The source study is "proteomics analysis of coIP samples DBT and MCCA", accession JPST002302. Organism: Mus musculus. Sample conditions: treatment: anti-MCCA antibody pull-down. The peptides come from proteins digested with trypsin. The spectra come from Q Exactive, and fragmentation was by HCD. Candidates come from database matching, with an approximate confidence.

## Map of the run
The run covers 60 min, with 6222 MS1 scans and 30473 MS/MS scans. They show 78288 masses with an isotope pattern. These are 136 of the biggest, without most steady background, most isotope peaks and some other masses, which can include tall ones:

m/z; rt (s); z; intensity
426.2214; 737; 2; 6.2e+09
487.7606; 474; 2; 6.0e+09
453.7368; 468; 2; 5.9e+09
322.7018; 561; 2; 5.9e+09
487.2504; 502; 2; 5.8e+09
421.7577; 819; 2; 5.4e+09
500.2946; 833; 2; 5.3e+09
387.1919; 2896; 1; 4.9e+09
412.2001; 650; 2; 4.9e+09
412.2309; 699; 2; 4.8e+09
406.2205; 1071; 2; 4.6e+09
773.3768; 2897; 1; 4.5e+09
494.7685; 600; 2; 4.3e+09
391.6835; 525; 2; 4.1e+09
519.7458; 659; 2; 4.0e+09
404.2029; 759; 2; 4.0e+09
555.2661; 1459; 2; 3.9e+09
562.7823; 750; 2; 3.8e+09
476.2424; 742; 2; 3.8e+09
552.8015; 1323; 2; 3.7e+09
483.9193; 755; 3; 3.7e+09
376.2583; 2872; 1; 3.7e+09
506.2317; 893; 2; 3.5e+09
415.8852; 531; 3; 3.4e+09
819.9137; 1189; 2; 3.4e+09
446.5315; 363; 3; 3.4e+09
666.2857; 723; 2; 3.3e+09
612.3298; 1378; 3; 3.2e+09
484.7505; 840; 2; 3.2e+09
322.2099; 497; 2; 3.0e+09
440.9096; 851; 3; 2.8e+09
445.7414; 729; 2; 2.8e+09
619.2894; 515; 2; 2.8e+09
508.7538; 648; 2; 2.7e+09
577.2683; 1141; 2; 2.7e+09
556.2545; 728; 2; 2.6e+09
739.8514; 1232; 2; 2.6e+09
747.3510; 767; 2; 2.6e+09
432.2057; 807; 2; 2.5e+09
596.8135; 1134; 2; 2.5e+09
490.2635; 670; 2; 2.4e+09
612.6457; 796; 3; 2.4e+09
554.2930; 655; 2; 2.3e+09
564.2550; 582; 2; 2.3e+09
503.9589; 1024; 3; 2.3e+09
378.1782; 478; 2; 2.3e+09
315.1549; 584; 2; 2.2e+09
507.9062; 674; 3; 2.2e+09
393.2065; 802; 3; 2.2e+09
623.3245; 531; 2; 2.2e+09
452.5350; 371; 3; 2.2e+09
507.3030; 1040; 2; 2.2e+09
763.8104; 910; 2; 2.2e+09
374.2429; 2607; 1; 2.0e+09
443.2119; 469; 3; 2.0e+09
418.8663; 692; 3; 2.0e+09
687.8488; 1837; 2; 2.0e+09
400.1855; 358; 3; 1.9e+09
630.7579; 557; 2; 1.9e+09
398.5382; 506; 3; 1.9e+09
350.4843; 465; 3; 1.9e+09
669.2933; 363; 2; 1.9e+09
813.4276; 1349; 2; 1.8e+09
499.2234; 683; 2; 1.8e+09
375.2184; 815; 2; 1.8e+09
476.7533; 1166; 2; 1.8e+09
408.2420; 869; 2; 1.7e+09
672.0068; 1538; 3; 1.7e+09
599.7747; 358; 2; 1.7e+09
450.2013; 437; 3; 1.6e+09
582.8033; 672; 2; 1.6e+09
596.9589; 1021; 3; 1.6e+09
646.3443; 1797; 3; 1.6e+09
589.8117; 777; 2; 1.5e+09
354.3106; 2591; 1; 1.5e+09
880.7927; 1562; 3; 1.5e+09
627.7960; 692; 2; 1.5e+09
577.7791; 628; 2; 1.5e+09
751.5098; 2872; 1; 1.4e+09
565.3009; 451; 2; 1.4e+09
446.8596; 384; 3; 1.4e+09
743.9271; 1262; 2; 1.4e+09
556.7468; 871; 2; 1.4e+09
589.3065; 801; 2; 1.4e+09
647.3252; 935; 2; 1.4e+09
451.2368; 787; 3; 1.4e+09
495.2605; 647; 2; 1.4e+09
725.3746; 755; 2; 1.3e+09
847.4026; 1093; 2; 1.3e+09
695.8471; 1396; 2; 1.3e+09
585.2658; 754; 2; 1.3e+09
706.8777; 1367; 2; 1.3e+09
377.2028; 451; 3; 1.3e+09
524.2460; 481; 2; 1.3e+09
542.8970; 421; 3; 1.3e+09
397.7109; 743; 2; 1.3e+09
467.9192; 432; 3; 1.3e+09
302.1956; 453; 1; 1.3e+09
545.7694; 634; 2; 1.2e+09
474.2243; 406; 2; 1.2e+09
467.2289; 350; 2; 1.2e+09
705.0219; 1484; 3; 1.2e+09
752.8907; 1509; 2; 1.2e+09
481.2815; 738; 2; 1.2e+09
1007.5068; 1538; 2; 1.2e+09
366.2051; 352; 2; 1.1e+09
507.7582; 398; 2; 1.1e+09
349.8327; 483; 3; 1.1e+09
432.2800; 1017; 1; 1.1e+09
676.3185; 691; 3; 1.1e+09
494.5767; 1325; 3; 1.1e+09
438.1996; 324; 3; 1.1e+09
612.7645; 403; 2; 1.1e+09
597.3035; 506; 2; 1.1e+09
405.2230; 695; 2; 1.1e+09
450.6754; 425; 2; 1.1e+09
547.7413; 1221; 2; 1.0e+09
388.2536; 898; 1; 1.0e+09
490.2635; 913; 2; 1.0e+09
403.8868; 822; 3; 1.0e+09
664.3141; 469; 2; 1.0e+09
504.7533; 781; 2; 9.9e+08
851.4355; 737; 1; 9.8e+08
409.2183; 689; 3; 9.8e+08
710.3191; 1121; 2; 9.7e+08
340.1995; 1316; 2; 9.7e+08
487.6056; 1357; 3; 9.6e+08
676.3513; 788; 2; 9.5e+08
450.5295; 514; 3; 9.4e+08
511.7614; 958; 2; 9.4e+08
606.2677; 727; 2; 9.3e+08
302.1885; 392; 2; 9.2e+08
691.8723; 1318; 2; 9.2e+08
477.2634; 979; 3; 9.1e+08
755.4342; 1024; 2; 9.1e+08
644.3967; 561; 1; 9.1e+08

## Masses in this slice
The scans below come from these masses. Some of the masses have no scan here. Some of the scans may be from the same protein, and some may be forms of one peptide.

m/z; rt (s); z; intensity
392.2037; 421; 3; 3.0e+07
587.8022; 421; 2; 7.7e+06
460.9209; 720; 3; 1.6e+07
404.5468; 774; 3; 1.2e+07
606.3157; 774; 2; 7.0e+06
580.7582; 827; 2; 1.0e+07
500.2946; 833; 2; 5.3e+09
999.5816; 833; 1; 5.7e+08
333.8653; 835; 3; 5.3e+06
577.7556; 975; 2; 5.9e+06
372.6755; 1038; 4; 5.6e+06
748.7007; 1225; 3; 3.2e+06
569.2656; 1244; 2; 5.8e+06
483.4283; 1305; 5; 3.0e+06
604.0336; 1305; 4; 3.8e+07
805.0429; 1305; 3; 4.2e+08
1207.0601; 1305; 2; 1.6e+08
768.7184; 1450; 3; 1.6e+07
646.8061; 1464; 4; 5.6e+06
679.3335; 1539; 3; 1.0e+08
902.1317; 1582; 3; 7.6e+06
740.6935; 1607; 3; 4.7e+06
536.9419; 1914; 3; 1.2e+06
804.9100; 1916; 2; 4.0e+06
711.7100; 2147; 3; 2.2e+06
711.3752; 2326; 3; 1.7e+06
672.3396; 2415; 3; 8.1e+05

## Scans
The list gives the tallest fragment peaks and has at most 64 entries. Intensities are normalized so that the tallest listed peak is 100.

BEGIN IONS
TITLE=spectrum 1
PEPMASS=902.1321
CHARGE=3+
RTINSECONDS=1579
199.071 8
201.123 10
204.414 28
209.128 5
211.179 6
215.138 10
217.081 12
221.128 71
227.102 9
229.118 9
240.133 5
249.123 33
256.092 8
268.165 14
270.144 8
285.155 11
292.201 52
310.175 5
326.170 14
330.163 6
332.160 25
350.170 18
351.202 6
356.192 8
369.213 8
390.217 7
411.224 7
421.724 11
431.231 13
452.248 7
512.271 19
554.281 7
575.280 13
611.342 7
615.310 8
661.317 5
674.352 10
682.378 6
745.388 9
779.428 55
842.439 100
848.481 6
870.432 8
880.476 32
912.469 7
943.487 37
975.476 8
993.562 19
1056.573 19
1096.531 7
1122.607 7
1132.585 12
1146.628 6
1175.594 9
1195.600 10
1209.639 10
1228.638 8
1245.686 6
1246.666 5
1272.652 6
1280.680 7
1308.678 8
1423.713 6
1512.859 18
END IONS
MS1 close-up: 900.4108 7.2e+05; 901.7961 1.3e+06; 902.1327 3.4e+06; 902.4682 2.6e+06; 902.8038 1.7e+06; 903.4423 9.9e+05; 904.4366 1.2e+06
Peptide call: LTEKQAQYLGMPINGPFKPDHYR with an M+1 precursor
Chance of being right: 0.30
Alternative assignments: TFIQSSDLISHQRIHNYEKPYK 0.05
More than one peptide fits the precursor and some of the fragments.
Protein: Adenosylhomocysteinase (Ahcy, P50247), if the peptide is right
Peak assignments, assuming the first:
215.138  b2
1132.585  b10
1423.713  y12-17
326.170  b3-18

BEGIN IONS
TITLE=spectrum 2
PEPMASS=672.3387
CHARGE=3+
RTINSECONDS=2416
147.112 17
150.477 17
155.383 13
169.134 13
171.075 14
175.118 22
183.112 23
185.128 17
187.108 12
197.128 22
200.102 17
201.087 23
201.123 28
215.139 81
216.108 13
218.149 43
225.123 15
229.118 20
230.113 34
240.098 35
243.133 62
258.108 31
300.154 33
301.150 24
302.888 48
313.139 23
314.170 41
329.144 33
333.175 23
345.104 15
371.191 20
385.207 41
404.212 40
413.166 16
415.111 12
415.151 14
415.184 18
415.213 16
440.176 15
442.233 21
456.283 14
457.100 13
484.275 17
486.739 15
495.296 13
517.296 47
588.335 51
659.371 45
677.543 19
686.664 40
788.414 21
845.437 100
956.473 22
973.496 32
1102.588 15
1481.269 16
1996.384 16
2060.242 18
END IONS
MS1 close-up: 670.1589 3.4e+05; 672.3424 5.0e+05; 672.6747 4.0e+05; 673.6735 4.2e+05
Peptide call: LEGAIAQAEQQGEAALTDAK with an M+1 precursor
Chance of being right: 0.75
Alternative assignments: LEGAIAQAEQ(+0.98)QGEAALTDAK 0.05
The 1 Da shift has two readings: isotope or deamidation.
Protein: Keratin, type II cuticular Hb2 (Krt82, Q99M74) (or a close relative), a common contaminant, if the peptide is right
Peak assignments, assuming the first:
147.112  y1
218.149  y2
333.175  y3
243.133  b2
300.154  b3
371.191  b4
484.275  b5
201.123  y2-17
225.123  b2-18
215.139  a2
456.283  a5
240.098  internal EGA-18
258.108  internal EGA
329.144  internal QAE
385.207  internal EAAL

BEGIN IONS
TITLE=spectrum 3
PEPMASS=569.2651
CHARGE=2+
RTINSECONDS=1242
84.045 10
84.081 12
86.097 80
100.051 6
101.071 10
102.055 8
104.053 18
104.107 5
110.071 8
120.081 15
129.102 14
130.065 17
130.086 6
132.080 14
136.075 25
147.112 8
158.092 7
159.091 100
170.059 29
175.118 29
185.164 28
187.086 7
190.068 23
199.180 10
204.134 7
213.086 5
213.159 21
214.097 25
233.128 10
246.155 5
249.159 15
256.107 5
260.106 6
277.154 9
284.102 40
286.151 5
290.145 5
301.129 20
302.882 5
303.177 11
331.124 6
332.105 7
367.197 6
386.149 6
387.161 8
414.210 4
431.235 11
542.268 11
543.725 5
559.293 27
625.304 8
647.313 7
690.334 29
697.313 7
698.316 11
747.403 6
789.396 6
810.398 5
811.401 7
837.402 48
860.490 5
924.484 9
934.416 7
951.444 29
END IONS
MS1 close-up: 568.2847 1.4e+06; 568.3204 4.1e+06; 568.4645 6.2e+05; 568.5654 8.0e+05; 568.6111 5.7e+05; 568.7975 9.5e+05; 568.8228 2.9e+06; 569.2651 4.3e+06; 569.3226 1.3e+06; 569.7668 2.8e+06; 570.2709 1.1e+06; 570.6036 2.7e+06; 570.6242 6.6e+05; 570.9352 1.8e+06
Peptide call: WNFMQQQR
Chance of being right: 0.99
Protein: Keratin, type II cuticular Hb2 (Krt82, Q99M74) (or a close relative), a common contaminant
Peak assignments:
175.118  y1
303.177  y2
431.235  y3
559.293  y4
690.334  y5
837.402  y6
951.444  y7
301.129  b2
158.092  y1-17
286.151  y2-17
414.210  y3-17
542.268  y4-17
934.416  y7-17
284.102  b2-17
260.106  internal MQ
84.045  imm. Q-17
101.071  imm. Q
104.053  imm. M
120.081  imm. F
159.091  imm. W

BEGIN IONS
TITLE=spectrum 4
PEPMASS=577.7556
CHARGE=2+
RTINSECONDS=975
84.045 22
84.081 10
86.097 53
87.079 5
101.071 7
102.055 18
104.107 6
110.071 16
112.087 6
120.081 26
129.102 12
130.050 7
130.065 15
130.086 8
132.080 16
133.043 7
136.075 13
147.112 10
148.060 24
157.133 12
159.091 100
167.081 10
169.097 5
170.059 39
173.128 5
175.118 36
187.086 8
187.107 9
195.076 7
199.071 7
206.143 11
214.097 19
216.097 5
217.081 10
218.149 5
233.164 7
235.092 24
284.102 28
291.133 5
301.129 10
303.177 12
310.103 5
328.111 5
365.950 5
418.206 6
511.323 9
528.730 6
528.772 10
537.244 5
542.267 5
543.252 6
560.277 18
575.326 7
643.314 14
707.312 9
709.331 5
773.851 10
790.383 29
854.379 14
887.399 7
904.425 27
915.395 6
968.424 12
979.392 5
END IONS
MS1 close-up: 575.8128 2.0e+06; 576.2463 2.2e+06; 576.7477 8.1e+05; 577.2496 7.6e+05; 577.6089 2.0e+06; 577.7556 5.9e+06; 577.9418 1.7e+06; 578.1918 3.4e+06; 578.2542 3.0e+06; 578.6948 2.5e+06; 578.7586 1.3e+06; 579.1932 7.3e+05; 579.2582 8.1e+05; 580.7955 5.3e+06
Against scan 3, the neutral mass is about 16.98 Da heavier. Recurring here: scan 3's b2, y1 and y2. Moved by the same mass: scan 3's y5 to 707.312, y6 to 854.379, y7 to 968.424.
Peptide call: WNFM(+15.99)QQ(+0.98)QR
Chance of being right: 0.65
Alternative assignments: WNFM(+15.99)Q(+0.98)QQR 0.25; WNFM(+15.99)QQQ(+0.98)R 0.05
Too few site-determining ions to place the modification firmly.
Protein: Keratin, type II cuticular Hb2 (Krt82, Q99M74) (or a close relative), a common contaminant
Peak assignments, assuming the first:
175.118  y1
303.177  y2
560.277  y4
707.312  y5
854.379  y6
968.424  y7
301.129  b2
542.267  y4-18
543.252  y4-17
643.314  y5-64
790.383  y6-64
904.425  y7-64
284.102  b2-17
84.045  imm. Q-17
101.071  imm. Q
112.087  imm. R-17
120.081  imm. F
159.091  imm. W

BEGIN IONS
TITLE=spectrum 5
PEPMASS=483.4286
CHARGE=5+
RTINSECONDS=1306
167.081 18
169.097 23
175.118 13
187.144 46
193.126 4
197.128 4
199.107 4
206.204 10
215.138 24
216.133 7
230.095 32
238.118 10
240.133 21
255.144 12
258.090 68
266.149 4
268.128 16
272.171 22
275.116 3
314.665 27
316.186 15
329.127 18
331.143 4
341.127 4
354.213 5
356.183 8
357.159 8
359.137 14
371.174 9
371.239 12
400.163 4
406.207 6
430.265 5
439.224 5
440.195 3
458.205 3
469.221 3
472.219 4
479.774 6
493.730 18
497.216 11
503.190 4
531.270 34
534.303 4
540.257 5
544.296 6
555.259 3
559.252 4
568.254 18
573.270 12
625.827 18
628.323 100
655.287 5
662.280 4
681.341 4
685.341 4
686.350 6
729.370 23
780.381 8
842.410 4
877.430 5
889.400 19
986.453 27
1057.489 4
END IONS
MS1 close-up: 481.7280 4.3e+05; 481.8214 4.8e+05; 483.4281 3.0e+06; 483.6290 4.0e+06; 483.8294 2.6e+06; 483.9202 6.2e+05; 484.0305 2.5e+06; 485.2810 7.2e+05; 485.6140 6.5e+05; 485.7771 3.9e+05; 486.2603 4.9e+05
Peptide call: TITPC(+57.02)ISSPC(+57.02)APAAPC(+57.02)TPC(+57.02)VPR
Chance of being right: 0.99
Peak assignments:
175.118  y1
272.171  y2
371.239  y3
531.270  y4
628.323  y5
314.665  y5^2+
729.370  y6
889.400  y7
986.453  y8
493.730  y8^2+
1057.489  y9
215.138  b2
316.186  b3
573.270  b5
686.350  b6
255.144  y2-17
354.213  y3-17
356.183  y6-18^2+
197.128  b2-18
555.259  b5-18
842.410  b8-18
187.144  a2
169.097  internal AP
199.107  internal TP
230.095  internal PC(+57.02)-28
240.133  internal APA
258.090  internal PC(+57.02)
329.127  internal PC(+57.02)A
341.127  internal TPC(+57.02)-18
357.159  internal PC(+57.02)V
359.137  internal TPC(+57.02)
371.174  internal PC(+57.02)I
400.163  internal C(+57.02)APA
458.205  internal PC(+57.02)IS
472.219  internal ITPC(+57.02)
497.216  internal PC(+57.02)APA
568.254  internal PC(+57.02)APAA

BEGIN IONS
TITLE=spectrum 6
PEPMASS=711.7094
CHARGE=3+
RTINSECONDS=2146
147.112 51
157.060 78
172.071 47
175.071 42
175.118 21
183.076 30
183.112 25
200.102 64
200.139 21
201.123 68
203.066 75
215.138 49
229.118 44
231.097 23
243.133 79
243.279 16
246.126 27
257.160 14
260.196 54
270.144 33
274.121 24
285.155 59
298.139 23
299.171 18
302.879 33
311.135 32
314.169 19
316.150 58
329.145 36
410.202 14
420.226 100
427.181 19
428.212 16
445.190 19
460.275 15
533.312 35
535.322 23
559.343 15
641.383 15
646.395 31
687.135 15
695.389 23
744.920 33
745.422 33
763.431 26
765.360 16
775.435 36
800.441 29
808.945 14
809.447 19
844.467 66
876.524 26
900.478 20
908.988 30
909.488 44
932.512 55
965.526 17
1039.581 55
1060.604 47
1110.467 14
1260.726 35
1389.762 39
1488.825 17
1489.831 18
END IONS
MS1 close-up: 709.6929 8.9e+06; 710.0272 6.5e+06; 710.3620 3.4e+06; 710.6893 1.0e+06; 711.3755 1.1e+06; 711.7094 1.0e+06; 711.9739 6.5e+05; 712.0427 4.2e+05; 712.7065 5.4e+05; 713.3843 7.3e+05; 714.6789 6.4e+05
Peptide call: SDLEAR(+0.98)VESLKEELIC(+57.02)LK
Chance of being right: 0.85
Alternative assignments: SDLEARVESLKEELIC(+57.02)LK with an M+1 precursor 0.05
The 1 Da shift has two readings: isotope or deamidation.
Peak assignments, assuming the first:
147.112  y1
260.196  y2
420.226  y3
533.312  y4
646.395  y5
775.435  y6
809.447  y13^2+
909.488  y15^2+
203.066  b2
316.150  b3
445.190  b4
800.441  y13-18^2+
900.478  y15-18^2+
298.139  b3-18
427.181  b4-18
175.071  a2
314.169  internal LEA

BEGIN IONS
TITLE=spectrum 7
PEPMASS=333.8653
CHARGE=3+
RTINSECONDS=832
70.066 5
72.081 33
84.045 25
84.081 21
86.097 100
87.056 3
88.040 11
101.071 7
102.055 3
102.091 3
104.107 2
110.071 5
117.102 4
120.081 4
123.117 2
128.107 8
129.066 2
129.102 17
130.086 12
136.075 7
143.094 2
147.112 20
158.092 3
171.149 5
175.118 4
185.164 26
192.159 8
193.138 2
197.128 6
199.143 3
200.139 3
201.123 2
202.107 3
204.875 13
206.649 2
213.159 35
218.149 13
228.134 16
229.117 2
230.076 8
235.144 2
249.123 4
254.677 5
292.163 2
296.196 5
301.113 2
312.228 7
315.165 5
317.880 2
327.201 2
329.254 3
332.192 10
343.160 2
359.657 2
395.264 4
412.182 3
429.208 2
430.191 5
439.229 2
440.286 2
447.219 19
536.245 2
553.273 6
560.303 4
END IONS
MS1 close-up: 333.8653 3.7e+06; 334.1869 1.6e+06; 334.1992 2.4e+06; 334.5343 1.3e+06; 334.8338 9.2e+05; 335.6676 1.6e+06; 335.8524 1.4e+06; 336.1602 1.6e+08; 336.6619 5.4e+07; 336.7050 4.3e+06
Peptide call: LVVQIDNAK
Chance of being right: 0.99
Peak assignments:
147.112  y1
218.149  y2
332.192  y3
447.219  y4
560.303  y5
213.159  b2
312.228  b3
440.286  b4
129.102  y1-18
130.086  y1-17
200.139  y2-18
201.123  y2-17
315.165  y3-17
429.208  y4-18
430.191  y4-17
185.164  a2
171.149  internal VV-28
199.143  internal VV
228.134  internal VQ
229.117  internal ID
230.076  internal DN
301.113  internal DNA
327.201  internal VVQ
343.160  internal IDN
72.081  imm. V
84.045  imm. Q-17
84.081  imm. K-17
86.097  imm. L/I
87.056  imm. N
88.040  imm. D
101.071  imm. Q

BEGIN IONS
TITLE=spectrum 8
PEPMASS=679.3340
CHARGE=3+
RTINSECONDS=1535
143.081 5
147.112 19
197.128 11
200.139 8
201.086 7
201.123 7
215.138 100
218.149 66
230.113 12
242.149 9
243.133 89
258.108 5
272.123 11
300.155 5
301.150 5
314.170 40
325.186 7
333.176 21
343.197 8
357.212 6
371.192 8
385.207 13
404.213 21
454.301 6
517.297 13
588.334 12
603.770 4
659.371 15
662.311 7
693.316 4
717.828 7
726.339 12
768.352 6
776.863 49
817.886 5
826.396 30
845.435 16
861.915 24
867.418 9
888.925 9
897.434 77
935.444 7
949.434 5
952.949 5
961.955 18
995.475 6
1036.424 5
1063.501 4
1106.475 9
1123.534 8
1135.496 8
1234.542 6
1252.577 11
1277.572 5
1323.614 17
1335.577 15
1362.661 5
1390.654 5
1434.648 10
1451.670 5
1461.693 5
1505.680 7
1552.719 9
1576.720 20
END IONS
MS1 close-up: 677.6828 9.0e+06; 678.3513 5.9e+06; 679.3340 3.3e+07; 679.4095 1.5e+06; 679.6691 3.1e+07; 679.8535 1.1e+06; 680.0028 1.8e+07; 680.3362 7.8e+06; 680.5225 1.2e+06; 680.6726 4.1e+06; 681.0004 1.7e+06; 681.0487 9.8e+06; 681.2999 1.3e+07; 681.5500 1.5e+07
Peptide call: LEGAIAQAEQQGEAALTDAK and a sodium ion in place of a proton (+21.982 Da), position not fixed by the fragments
Chance of being right: 0.40
Protein: Keratin, type II cuticular Hb2 (Krt82, Q99M74) (or a close relative), a common contaminant, if the peptide is right
Peak assignments:
147.112  y1
218.149  y2
333.176  y3
897.434  y9
1552.719  y15
776.863  y15^2+
961.955  y19^2+
243.133  b2
300.155  b3
371.192  b4
200.139  y2-18
201.123  y2-17
768.352  y15-17^2+
888.925  y18-17^2+
952.949  y19-18^2+
215.138  a2
343.197  a4
143.081  internal AA
201.086  internal AE
230.113  internal EQ-28
242.149  internal GAI
258.108  internal EQ
357.212  internal AALT

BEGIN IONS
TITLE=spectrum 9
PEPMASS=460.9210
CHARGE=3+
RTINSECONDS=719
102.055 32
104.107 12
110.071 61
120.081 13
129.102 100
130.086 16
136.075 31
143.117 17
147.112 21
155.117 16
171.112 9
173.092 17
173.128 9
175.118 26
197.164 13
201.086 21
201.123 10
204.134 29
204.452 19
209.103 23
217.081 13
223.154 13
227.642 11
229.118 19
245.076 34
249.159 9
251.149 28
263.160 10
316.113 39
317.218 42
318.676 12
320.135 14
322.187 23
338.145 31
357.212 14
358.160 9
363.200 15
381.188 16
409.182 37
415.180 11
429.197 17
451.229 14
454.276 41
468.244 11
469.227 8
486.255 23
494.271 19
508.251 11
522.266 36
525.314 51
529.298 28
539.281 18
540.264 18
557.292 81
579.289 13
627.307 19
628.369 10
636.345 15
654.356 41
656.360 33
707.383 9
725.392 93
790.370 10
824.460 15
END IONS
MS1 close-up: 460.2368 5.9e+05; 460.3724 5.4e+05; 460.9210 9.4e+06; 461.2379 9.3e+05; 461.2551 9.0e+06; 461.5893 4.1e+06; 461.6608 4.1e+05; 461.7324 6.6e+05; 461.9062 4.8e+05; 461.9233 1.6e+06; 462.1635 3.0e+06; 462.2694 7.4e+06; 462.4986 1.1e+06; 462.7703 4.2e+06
Peptide call: KLDEAVAEAHLGK
Chance of being right: 0.99
Protein: Adenosylhomocysteinase (Ahcy, P50247)
Peak assignments:
147.112  y1
204.134  y2
317.218  y3
454.276  y4
227.642  y4^2+
525.314  y5
263.160  y5^2+
654.356  y6
725.392  y7
363.200  y7^2+
824.460  y8
357.212  b3
486.255  b4
557.292  b5
656.360  b6
129.102  y1-18
130.086  y1-17
636.345  y6-18
318.676  y6-18^2+
707.383  y7-18
468.244  b4-18
469.227  b4-17
539.281  b5-18
540.264  b5-17
529.298  a5
628.369  a6
143.117  internal AV-28
171.112  internal AV
173.092  internal EA-28
201.086  internal EA
201.123  internal LD-28
209.103  internal AH
217.081  internal DE-28
223.154  internal HL-28
229.118  internal LD
245.076  internal DE
251.149  internal HL
316.113  internal DEA
320.135  internal EAH-18
322.187  internal AHL
338.145  internal EAH
358.160  internal LDE
409.182  internal AEAH
415.180  internal DEAV
429.197  internal LDEA
451.229  internal EAHL
102.055  imm. E
110.071  imm. H

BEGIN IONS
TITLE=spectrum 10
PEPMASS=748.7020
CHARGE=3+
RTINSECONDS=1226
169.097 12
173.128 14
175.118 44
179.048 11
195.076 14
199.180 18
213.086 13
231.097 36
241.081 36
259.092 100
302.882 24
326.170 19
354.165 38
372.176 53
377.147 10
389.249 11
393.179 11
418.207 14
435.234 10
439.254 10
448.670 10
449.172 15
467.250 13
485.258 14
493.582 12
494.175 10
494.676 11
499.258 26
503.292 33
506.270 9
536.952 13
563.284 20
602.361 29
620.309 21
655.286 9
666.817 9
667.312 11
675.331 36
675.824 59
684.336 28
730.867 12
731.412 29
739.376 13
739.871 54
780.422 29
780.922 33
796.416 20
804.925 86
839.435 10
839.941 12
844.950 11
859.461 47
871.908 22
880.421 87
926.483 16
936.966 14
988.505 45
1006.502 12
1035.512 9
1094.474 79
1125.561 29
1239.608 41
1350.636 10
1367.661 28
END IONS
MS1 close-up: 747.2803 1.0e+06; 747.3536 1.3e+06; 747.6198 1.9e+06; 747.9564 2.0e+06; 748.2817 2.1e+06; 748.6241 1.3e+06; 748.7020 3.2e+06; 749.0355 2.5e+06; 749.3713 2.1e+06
Peptide call: EELLC(+47.98)LKQNHEQEVNTLR
Chance of being right: 0.45
Alternative assignments: EELIC(+47.98)LKQNHEQEVNTLR 0.45
Leucine and isoleucine cannot be told apart here.
Peak assignments, assuming the first:
175.118  y1
389.249  y3
503.292  y4
602.361  y5
859.461  y7
988.505  y8
1125.561  y9
563.284  y9^2+
1239.608  y10
620.309  y10^2+
1367.661  y11
684.336  y11^2+
804.925  y13^2+
880.421  y14^2+
936.966  y15^2+
259.092  b2
372.176  b3
485.258  b4
1350.636  y11-17
675.331  y11-18^2+
675.824  y11-17^2+
739.376  y12-18^2+
739.871  y12-17^2+
796.416  y13-17^2+
871.908  y14-17^2+
241.081  b2-18
354.165  b3-18
467.250  b4-18
231.097  a2
393.179  internal C(+47.98)LK

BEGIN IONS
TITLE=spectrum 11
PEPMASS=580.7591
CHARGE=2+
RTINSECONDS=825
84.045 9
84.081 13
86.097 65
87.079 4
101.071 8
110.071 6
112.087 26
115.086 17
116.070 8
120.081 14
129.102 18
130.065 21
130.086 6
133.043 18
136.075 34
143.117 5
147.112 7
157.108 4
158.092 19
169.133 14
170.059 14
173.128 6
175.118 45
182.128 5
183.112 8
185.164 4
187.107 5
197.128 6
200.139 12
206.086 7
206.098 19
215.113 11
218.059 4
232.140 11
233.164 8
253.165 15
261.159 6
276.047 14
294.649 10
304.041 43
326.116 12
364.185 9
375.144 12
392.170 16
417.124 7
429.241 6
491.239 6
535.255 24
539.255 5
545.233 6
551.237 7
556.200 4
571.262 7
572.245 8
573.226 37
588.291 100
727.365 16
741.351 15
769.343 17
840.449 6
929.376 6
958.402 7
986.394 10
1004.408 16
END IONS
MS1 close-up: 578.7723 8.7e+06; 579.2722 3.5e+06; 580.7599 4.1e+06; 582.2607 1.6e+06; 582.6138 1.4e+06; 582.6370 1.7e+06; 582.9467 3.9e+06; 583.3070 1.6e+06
Peptide call: RC(+57.02)HESVC(+57.02)GR
Chance of being right: 0.70
Protein: TNF receptor-associated factor 1 (Traf1, P39428), if the peptide is right
Peak assignments:
175.118  y1
232.140  y2
392.170  y3
491.239  y4
1004.408  y8
769.343  b6
929.376  b7
986.394  b8
157.108  y1-18
158.092  y1-17
215.113  y2-17
375.144  y3-17
741.351  a6
958.402  a8
572.245  prec-17^2+
84.045  imm. E-18
110.071  imm. H
112.087  imm. R-17
133.043  imm. C(cam)

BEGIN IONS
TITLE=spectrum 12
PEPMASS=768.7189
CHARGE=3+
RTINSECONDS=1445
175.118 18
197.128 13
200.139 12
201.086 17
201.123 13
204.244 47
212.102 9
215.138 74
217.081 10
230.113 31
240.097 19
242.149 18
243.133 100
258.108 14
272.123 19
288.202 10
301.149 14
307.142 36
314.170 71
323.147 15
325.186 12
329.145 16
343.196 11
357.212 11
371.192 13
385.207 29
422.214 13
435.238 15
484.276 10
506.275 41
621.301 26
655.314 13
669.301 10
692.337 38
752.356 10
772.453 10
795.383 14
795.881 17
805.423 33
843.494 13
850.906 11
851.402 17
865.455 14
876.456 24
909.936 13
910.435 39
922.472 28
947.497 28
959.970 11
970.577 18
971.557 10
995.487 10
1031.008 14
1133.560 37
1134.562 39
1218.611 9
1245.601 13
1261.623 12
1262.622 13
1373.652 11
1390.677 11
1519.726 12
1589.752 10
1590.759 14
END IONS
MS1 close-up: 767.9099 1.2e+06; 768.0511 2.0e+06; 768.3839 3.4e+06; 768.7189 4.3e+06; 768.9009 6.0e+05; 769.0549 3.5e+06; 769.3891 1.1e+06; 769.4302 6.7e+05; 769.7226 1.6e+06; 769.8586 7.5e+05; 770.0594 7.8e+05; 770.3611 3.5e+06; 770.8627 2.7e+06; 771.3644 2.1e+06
Peptide call: LEGAIAQAEQQGEAALTDAKC(+57.02)K with an M+2 precursor
Chance of being right: 0.85
Protein: Keratin, type II cuticular Hb2 (Krt82, Q99M74) (or a close relative), a common contaminant
Peak assignments:
307.142  y2
435.238  y3
506.275  y4
621.301  y5
909.936  y17^2+
243.133  b2
371.192  b4
484.276  b5
215.138  a2
343.196  a4
240.097  internal EGA-18
242.149  internal GAI
258.108  internal EGA
272.123  internal EAA
329.145  internal QAE
357.212  internal AALT
385.207  internal EAAL
910.435  y17^2+ M+1

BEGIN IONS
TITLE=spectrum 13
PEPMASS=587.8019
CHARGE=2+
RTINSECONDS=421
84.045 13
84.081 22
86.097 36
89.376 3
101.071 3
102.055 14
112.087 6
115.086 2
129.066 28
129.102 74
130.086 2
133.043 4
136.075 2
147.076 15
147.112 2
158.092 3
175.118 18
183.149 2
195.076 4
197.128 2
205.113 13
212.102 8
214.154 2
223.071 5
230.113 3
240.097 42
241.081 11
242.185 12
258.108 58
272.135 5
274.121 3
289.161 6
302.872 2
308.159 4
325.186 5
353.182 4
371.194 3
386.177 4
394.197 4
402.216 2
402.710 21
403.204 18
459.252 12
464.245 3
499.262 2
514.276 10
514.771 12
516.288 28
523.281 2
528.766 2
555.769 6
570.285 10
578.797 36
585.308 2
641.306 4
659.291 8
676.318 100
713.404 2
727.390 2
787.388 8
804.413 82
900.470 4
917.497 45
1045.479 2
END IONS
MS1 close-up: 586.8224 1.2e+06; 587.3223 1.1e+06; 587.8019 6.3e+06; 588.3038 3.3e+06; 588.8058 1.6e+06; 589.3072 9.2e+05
Peptide call: EQIKC(+57.02)LNNR
Chance of being right: 0.99
Peak assignments:
175.118  y1
289.161  y2
403.204  y3
516.288  y4
676.318  y5
804.413  y6
402.710  y6^2+
917.497  y7
459.252  y7^2+
523.281  y8^2+
258.108  b2
371.194  b3
158.092  y1-17
272.135  y2-17
386.177  y3-17
499.262  y4-17
659.291  y5-17
787.388  y6-17
394.197  y6-17^2+
900.470  y7-17
514.771  y8-17^2+
240.097  b2-18
241.081  b2-17
353.182  b3-18
641.306  b5-18
102.055  a1
230.113  a2
578.797  prec-18^2+
242.185  internal IK
274.121  internal C(+57.02)L
402.216  internal IKC(+57.02)
84.045  imm. E-18
84.081  imm. K-17
86.097  imm. L/I
101.071  imm. Q
112.087  imm. R-17
133.043  imm. C(cam)

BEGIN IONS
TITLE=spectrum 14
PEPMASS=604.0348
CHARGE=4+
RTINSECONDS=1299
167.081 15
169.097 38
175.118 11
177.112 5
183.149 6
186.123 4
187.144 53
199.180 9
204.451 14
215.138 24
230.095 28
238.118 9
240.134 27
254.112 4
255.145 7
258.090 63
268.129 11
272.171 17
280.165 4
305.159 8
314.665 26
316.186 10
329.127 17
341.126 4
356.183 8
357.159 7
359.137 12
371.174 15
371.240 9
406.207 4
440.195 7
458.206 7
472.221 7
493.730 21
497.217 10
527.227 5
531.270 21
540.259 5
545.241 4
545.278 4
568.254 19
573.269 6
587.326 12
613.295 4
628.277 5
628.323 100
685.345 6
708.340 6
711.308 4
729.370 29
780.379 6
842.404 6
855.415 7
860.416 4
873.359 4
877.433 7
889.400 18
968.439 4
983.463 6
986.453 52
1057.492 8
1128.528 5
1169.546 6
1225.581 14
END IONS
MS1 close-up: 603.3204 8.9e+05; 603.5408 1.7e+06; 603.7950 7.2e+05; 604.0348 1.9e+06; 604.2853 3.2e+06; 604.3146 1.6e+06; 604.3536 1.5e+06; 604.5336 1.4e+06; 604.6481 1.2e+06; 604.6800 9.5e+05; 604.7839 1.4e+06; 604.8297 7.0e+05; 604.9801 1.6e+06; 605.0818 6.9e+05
The same neutral mass as scan 5, at another charge and at about the same time. The peaks in common include that scan's y4, y5, y5^2+, y6, y7, y8, y8^2+ and y9.
Peptide call: TITPC(+57.02)ISSPC(+57.02)APAAPC(+57.02)TPC(+57.02)VPR
Chance of being right: 0.99
Peak assignments:
175.118  y1
272.171  y2
371.240  y3
186.123  y3^2+
531.270  y4
628.323  y5
314.665  y5^2+
729.370  y6
889.400  y7
986.453  y8
493.730  y8^2+
1057.492  y9
1128.528  y10
1225.581  y11
613.295  y11^2+
215.138  b2
316.186  b3
573.269  b5
860.416  b8
255.145  y2-17
356.183  y6-18^2+
968.439  y8-18
842.404  b8-18
187.144  a2
545.278  a5
169.097  internal AP
230.095  internal PC(+57.02)-28
240.134  internal APA
258.090  internal PC(+57.02)
329.127  internal PC(+57.02)A
341.126  internal TPC(+57.02)-18
357.159  internal PC(+57.02)V
359.137  internal TPC(+57.02)
371.174  internal PC(+57.02)I
458.206  internal PC(+57.02)IS
472.221  internal ITPC(+57.02)
497.217  internal PC(+57.02)APA
545.241  internal PC(+57.02)ISS
568.254  internal PC(+57.02)APAA

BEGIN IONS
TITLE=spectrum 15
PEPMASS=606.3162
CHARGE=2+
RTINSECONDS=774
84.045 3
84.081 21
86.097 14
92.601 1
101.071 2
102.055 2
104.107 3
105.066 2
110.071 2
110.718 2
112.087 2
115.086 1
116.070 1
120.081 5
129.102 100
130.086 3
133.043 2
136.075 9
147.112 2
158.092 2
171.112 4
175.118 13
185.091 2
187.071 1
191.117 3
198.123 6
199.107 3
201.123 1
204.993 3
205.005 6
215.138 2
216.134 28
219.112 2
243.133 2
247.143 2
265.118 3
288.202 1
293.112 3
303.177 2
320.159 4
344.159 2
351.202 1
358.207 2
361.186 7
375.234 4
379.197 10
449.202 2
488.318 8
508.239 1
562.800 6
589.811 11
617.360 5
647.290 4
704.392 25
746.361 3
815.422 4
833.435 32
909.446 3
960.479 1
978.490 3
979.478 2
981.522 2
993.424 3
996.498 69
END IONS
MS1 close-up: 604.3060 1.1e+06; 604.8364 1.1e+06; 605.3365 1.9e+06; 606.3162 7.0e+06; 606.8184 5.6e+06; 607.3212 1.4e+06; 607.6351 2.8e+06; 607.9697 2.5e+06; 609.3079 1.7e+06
Peptide call: SKYESELSLR
Chance of being right: 0.99
Protein: Keratin, type I cytoskeletal 40 (Krt40, Q6IFX3) (or a close relative)
Peak assignments:
175.118  y1
288.202  y2
375.234  y3
488.318  y4
617.360  y5
704.392  y6
833.435  y7
996.498  y8
562.800  y9^2+
216.134  b2
379.197  b3
508.239  b4
158.092  y1-17
358.207  y3-17
815.422  y7-18
978.490  y8-18
979.478  y8-17
198.123  b2-18
199.107  b2-17
361.186  b3-18
351.202  a3
201.123  internal LS
215.138  internal EL-28
243.133  internal EL
265.118  internal YE-28
293.112  internal YE
84.045  imm. E-18
84.081  imm. K-17
86.097  imm. L/I
102.055  imm. E
112.087  imm. R-17
136.075  imm. Y

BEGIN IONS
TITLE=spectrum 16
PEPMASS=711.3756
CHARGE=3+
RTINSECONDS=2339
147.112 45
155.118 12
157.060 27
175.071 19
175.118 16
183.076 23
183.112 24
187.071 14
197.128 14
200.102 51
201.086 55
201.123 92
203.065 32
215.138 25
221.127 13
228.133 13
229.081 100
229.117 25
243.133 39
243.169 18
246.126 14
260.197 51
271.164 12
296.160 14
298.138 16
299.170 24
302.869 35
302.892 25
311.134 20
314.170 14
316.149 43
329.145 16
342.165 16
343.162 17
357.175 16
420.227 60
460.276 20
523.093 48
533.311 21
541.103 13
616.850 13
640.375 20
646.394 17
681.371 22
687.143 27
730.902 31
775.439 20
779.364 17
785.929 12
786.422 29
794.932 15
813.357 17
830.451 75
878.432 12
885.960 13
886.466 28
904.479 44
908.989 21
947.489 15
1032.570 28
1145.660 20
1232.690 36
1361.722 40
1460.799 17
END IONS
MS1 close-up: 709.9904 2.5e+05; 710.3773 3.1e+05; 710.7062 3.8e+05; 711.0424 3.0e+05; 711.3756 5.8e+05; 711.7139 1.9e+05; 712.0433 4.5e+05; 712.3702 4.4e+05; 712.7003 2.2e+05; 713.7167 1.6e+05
Against scan 6, this peptide measures about 1.00 Da lighter. The peaks in common include scan 6's b2, b3, y1, y2, y3, y4, y5 and y6. Shifted by that mass, divided by the ion's charge: scan 6's y15^2+ to 908.989.
Peptide call: SDLEARVESLKEELIC(+57.02)LK
Chance of being right: 0.90
Peak assignments:
147.112  y1
260.197  y2
420.227  y3
533.311  y4
646.394  y5
775.439  y6
904.479  y7
1032.570  y8
1145.660  y9
1232.690  y10
616.850  y10^2+
1361.722  y11
681.371  y11^2+
1460.799  y12
730.902  y12^2+
908.989  y15^2+
203.065  b2
316.149  b3
243.169  y2-17
886.466  y7-18
298.138  b3-18
175.071  a2
296.160  internal LEA-18
314.170  internal LEA

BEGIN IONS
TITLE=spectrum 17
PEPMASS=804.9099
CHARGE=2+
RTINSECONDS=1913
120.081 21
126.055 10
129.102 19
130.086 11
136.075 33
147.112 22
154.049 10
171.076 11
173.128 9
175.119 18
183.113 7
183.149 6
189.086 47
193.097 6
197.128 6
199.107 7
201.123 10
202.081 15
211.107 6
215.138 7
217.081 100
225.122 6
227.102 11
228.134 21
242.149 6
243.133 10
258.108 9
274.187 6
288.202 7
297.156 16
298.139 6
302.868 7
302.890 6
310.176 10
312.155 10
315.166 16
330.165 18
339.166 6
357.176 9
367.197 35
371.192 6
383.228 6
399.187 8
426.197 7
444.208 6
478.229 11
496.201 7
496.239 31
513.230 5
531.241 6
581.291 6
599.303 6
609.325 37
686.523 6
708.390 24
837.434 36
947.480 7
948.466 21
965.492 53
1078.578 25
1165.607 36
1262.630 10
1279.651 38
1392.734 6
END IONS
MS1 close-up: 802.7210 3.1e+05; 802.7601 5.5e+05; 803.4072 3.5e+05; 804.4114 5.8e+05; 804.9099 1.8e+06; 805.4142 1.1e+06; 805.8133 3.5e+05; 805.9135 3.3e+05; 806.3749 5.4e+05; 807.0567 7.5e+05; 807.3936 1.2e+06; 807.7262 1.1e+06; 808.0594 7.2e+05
Peptide call: SELNSLQEVLEGYK
Chance of being right: 0.99
Peak assignments:
147.112  y1
310.176  y2
367.197  y3
496.239  y4
609.325  y5
708.390  y6
837.434  y7
965.492  y8
1078.578  y9
1165.607  y10
1279.651  y11
1392.734  y12
217.081  b2
330.165  b3
444.208  b4
531.241  b5
129.102  y1-18
130.086  y1-17
478.229  y4-18
947.480  y8-18
948.466  y8-17
1262.630  y11-17
312.155  b3-18
426.197  b4-18
513.230  b5-18
189.086  a2
173.128  internal SL-28
183.113  internal SL-18
201.123  internal SL
202.081  internal NS
215.138  internal EL-28
225.122  internal EL-18
228.134  internal LN
242.149  internal LQ
243.133  internal EL
258.108  internal QE
297.156  internal LNS-18
315.166  internal LNS
339.166  internal ELN-18
357.176  internal ELN
371.192  internal LQE
136.075  imm. Y

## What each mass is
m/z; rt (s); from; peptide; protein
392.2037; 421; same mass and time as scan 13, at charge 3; EQIKC(+57.02)LNNR; -
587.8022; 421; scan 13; EQIKC(+57.02)LNNR; -
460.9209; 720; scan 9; KLDEAVAEAHLGK; Ahcy
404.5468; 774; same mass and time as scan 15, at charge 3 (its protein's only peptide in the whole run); SKYESELSLR; Krt40 (or a close relative) (rests on one peptide)
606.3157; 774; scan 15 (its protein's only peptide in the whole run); SKYESELSLR; Krt40 (or a close relative) (rests on one peptide)
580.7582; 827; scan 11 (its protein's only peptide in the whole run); RC(+57.02)HESVC(+57.02)GR (uncertain); Traf1, if the peptide is right (rests on one peptide)
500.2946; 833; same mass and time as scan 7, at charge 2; LVVQIDNAK; -
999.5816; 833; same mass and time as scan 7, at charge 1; LVVQIDNAK; -
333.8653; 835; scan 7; LVVQIDNAK; -
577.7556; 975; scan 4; WNFM(+15.99)QQ(+0.98)QR (site uncertain); Krt82 (or a close relative), a contaminant
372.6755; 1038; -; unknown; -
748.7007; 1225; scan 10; EELLC(+47.98)LKQNHEQEVNTLR (I or L uncertain); -
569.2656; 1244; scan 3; WNFMQQQR; Krt82 (or a close relative), a contaminant
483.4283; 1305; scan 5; TITPC(+57.02)ISSPC(+57.02)APAAPC(+57.02)TPC(+57.02)VPR; -
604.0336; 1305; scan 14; TITPC(+57.02)ISSPC(+57.02)APAAPC(+57.02)TPC(+57.02)VPR; -
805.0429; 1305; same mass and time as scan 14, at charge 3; TITPC(+57.02)ISSPC(+57.02)APAAPC(+57.02)TPC(+57.02)VPR; -
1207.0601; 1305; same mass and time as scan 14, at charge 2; TITPC(+57.02)ISSPC(+57.02)APAAPC(+57.02)TPC(+57.02)VPR; -
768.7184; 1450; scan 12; LEGAIAQAEQQGEAALTDAKC(+57.02)K with an M+2 precursor; Krt82 (or a close relative), a contaminant
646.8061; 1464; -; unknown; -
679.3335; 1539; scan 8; LEGAIAQAEQQGEAALTDAK + a sodium ion in place of a proton (+21.982 Da) (site open) (only a guess); Krt82 (or a close relative), a contaminant, if the peptide is right
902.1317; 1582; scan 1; LTEKQAQYLGMPINGPFKPDHYR with an M+1 precursor (only a guess); Ahcy, if the peptide is right
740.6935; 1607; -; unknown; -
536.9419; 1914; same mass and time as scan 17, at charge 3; SELNSLQEVLEGYK; -
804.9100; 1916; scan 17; SELNSLQEVLEGYK; -
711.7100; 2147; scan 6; SDLEAR(+0.98)VESLKEELIC(+57.02)LK; -
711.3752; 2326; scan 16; SDLEARVESLKEELIC(+57.02)LK; -
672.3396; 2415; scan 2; LEGAIAQAEQQGEAALTDAK with an M+1 precursor (uncertain); Krt82 (or a close relative), a contaminant, if the peptide is right

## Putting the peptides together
- Scans 3, 4 and 12: 2 peptides of Keratin, type II cuticular Hb2 (Krt82, Q99M74), a common contaminant. These scans cover residues 150-157 and 358-379 of its 516 residues. Scans 2 and 8 may belong here too.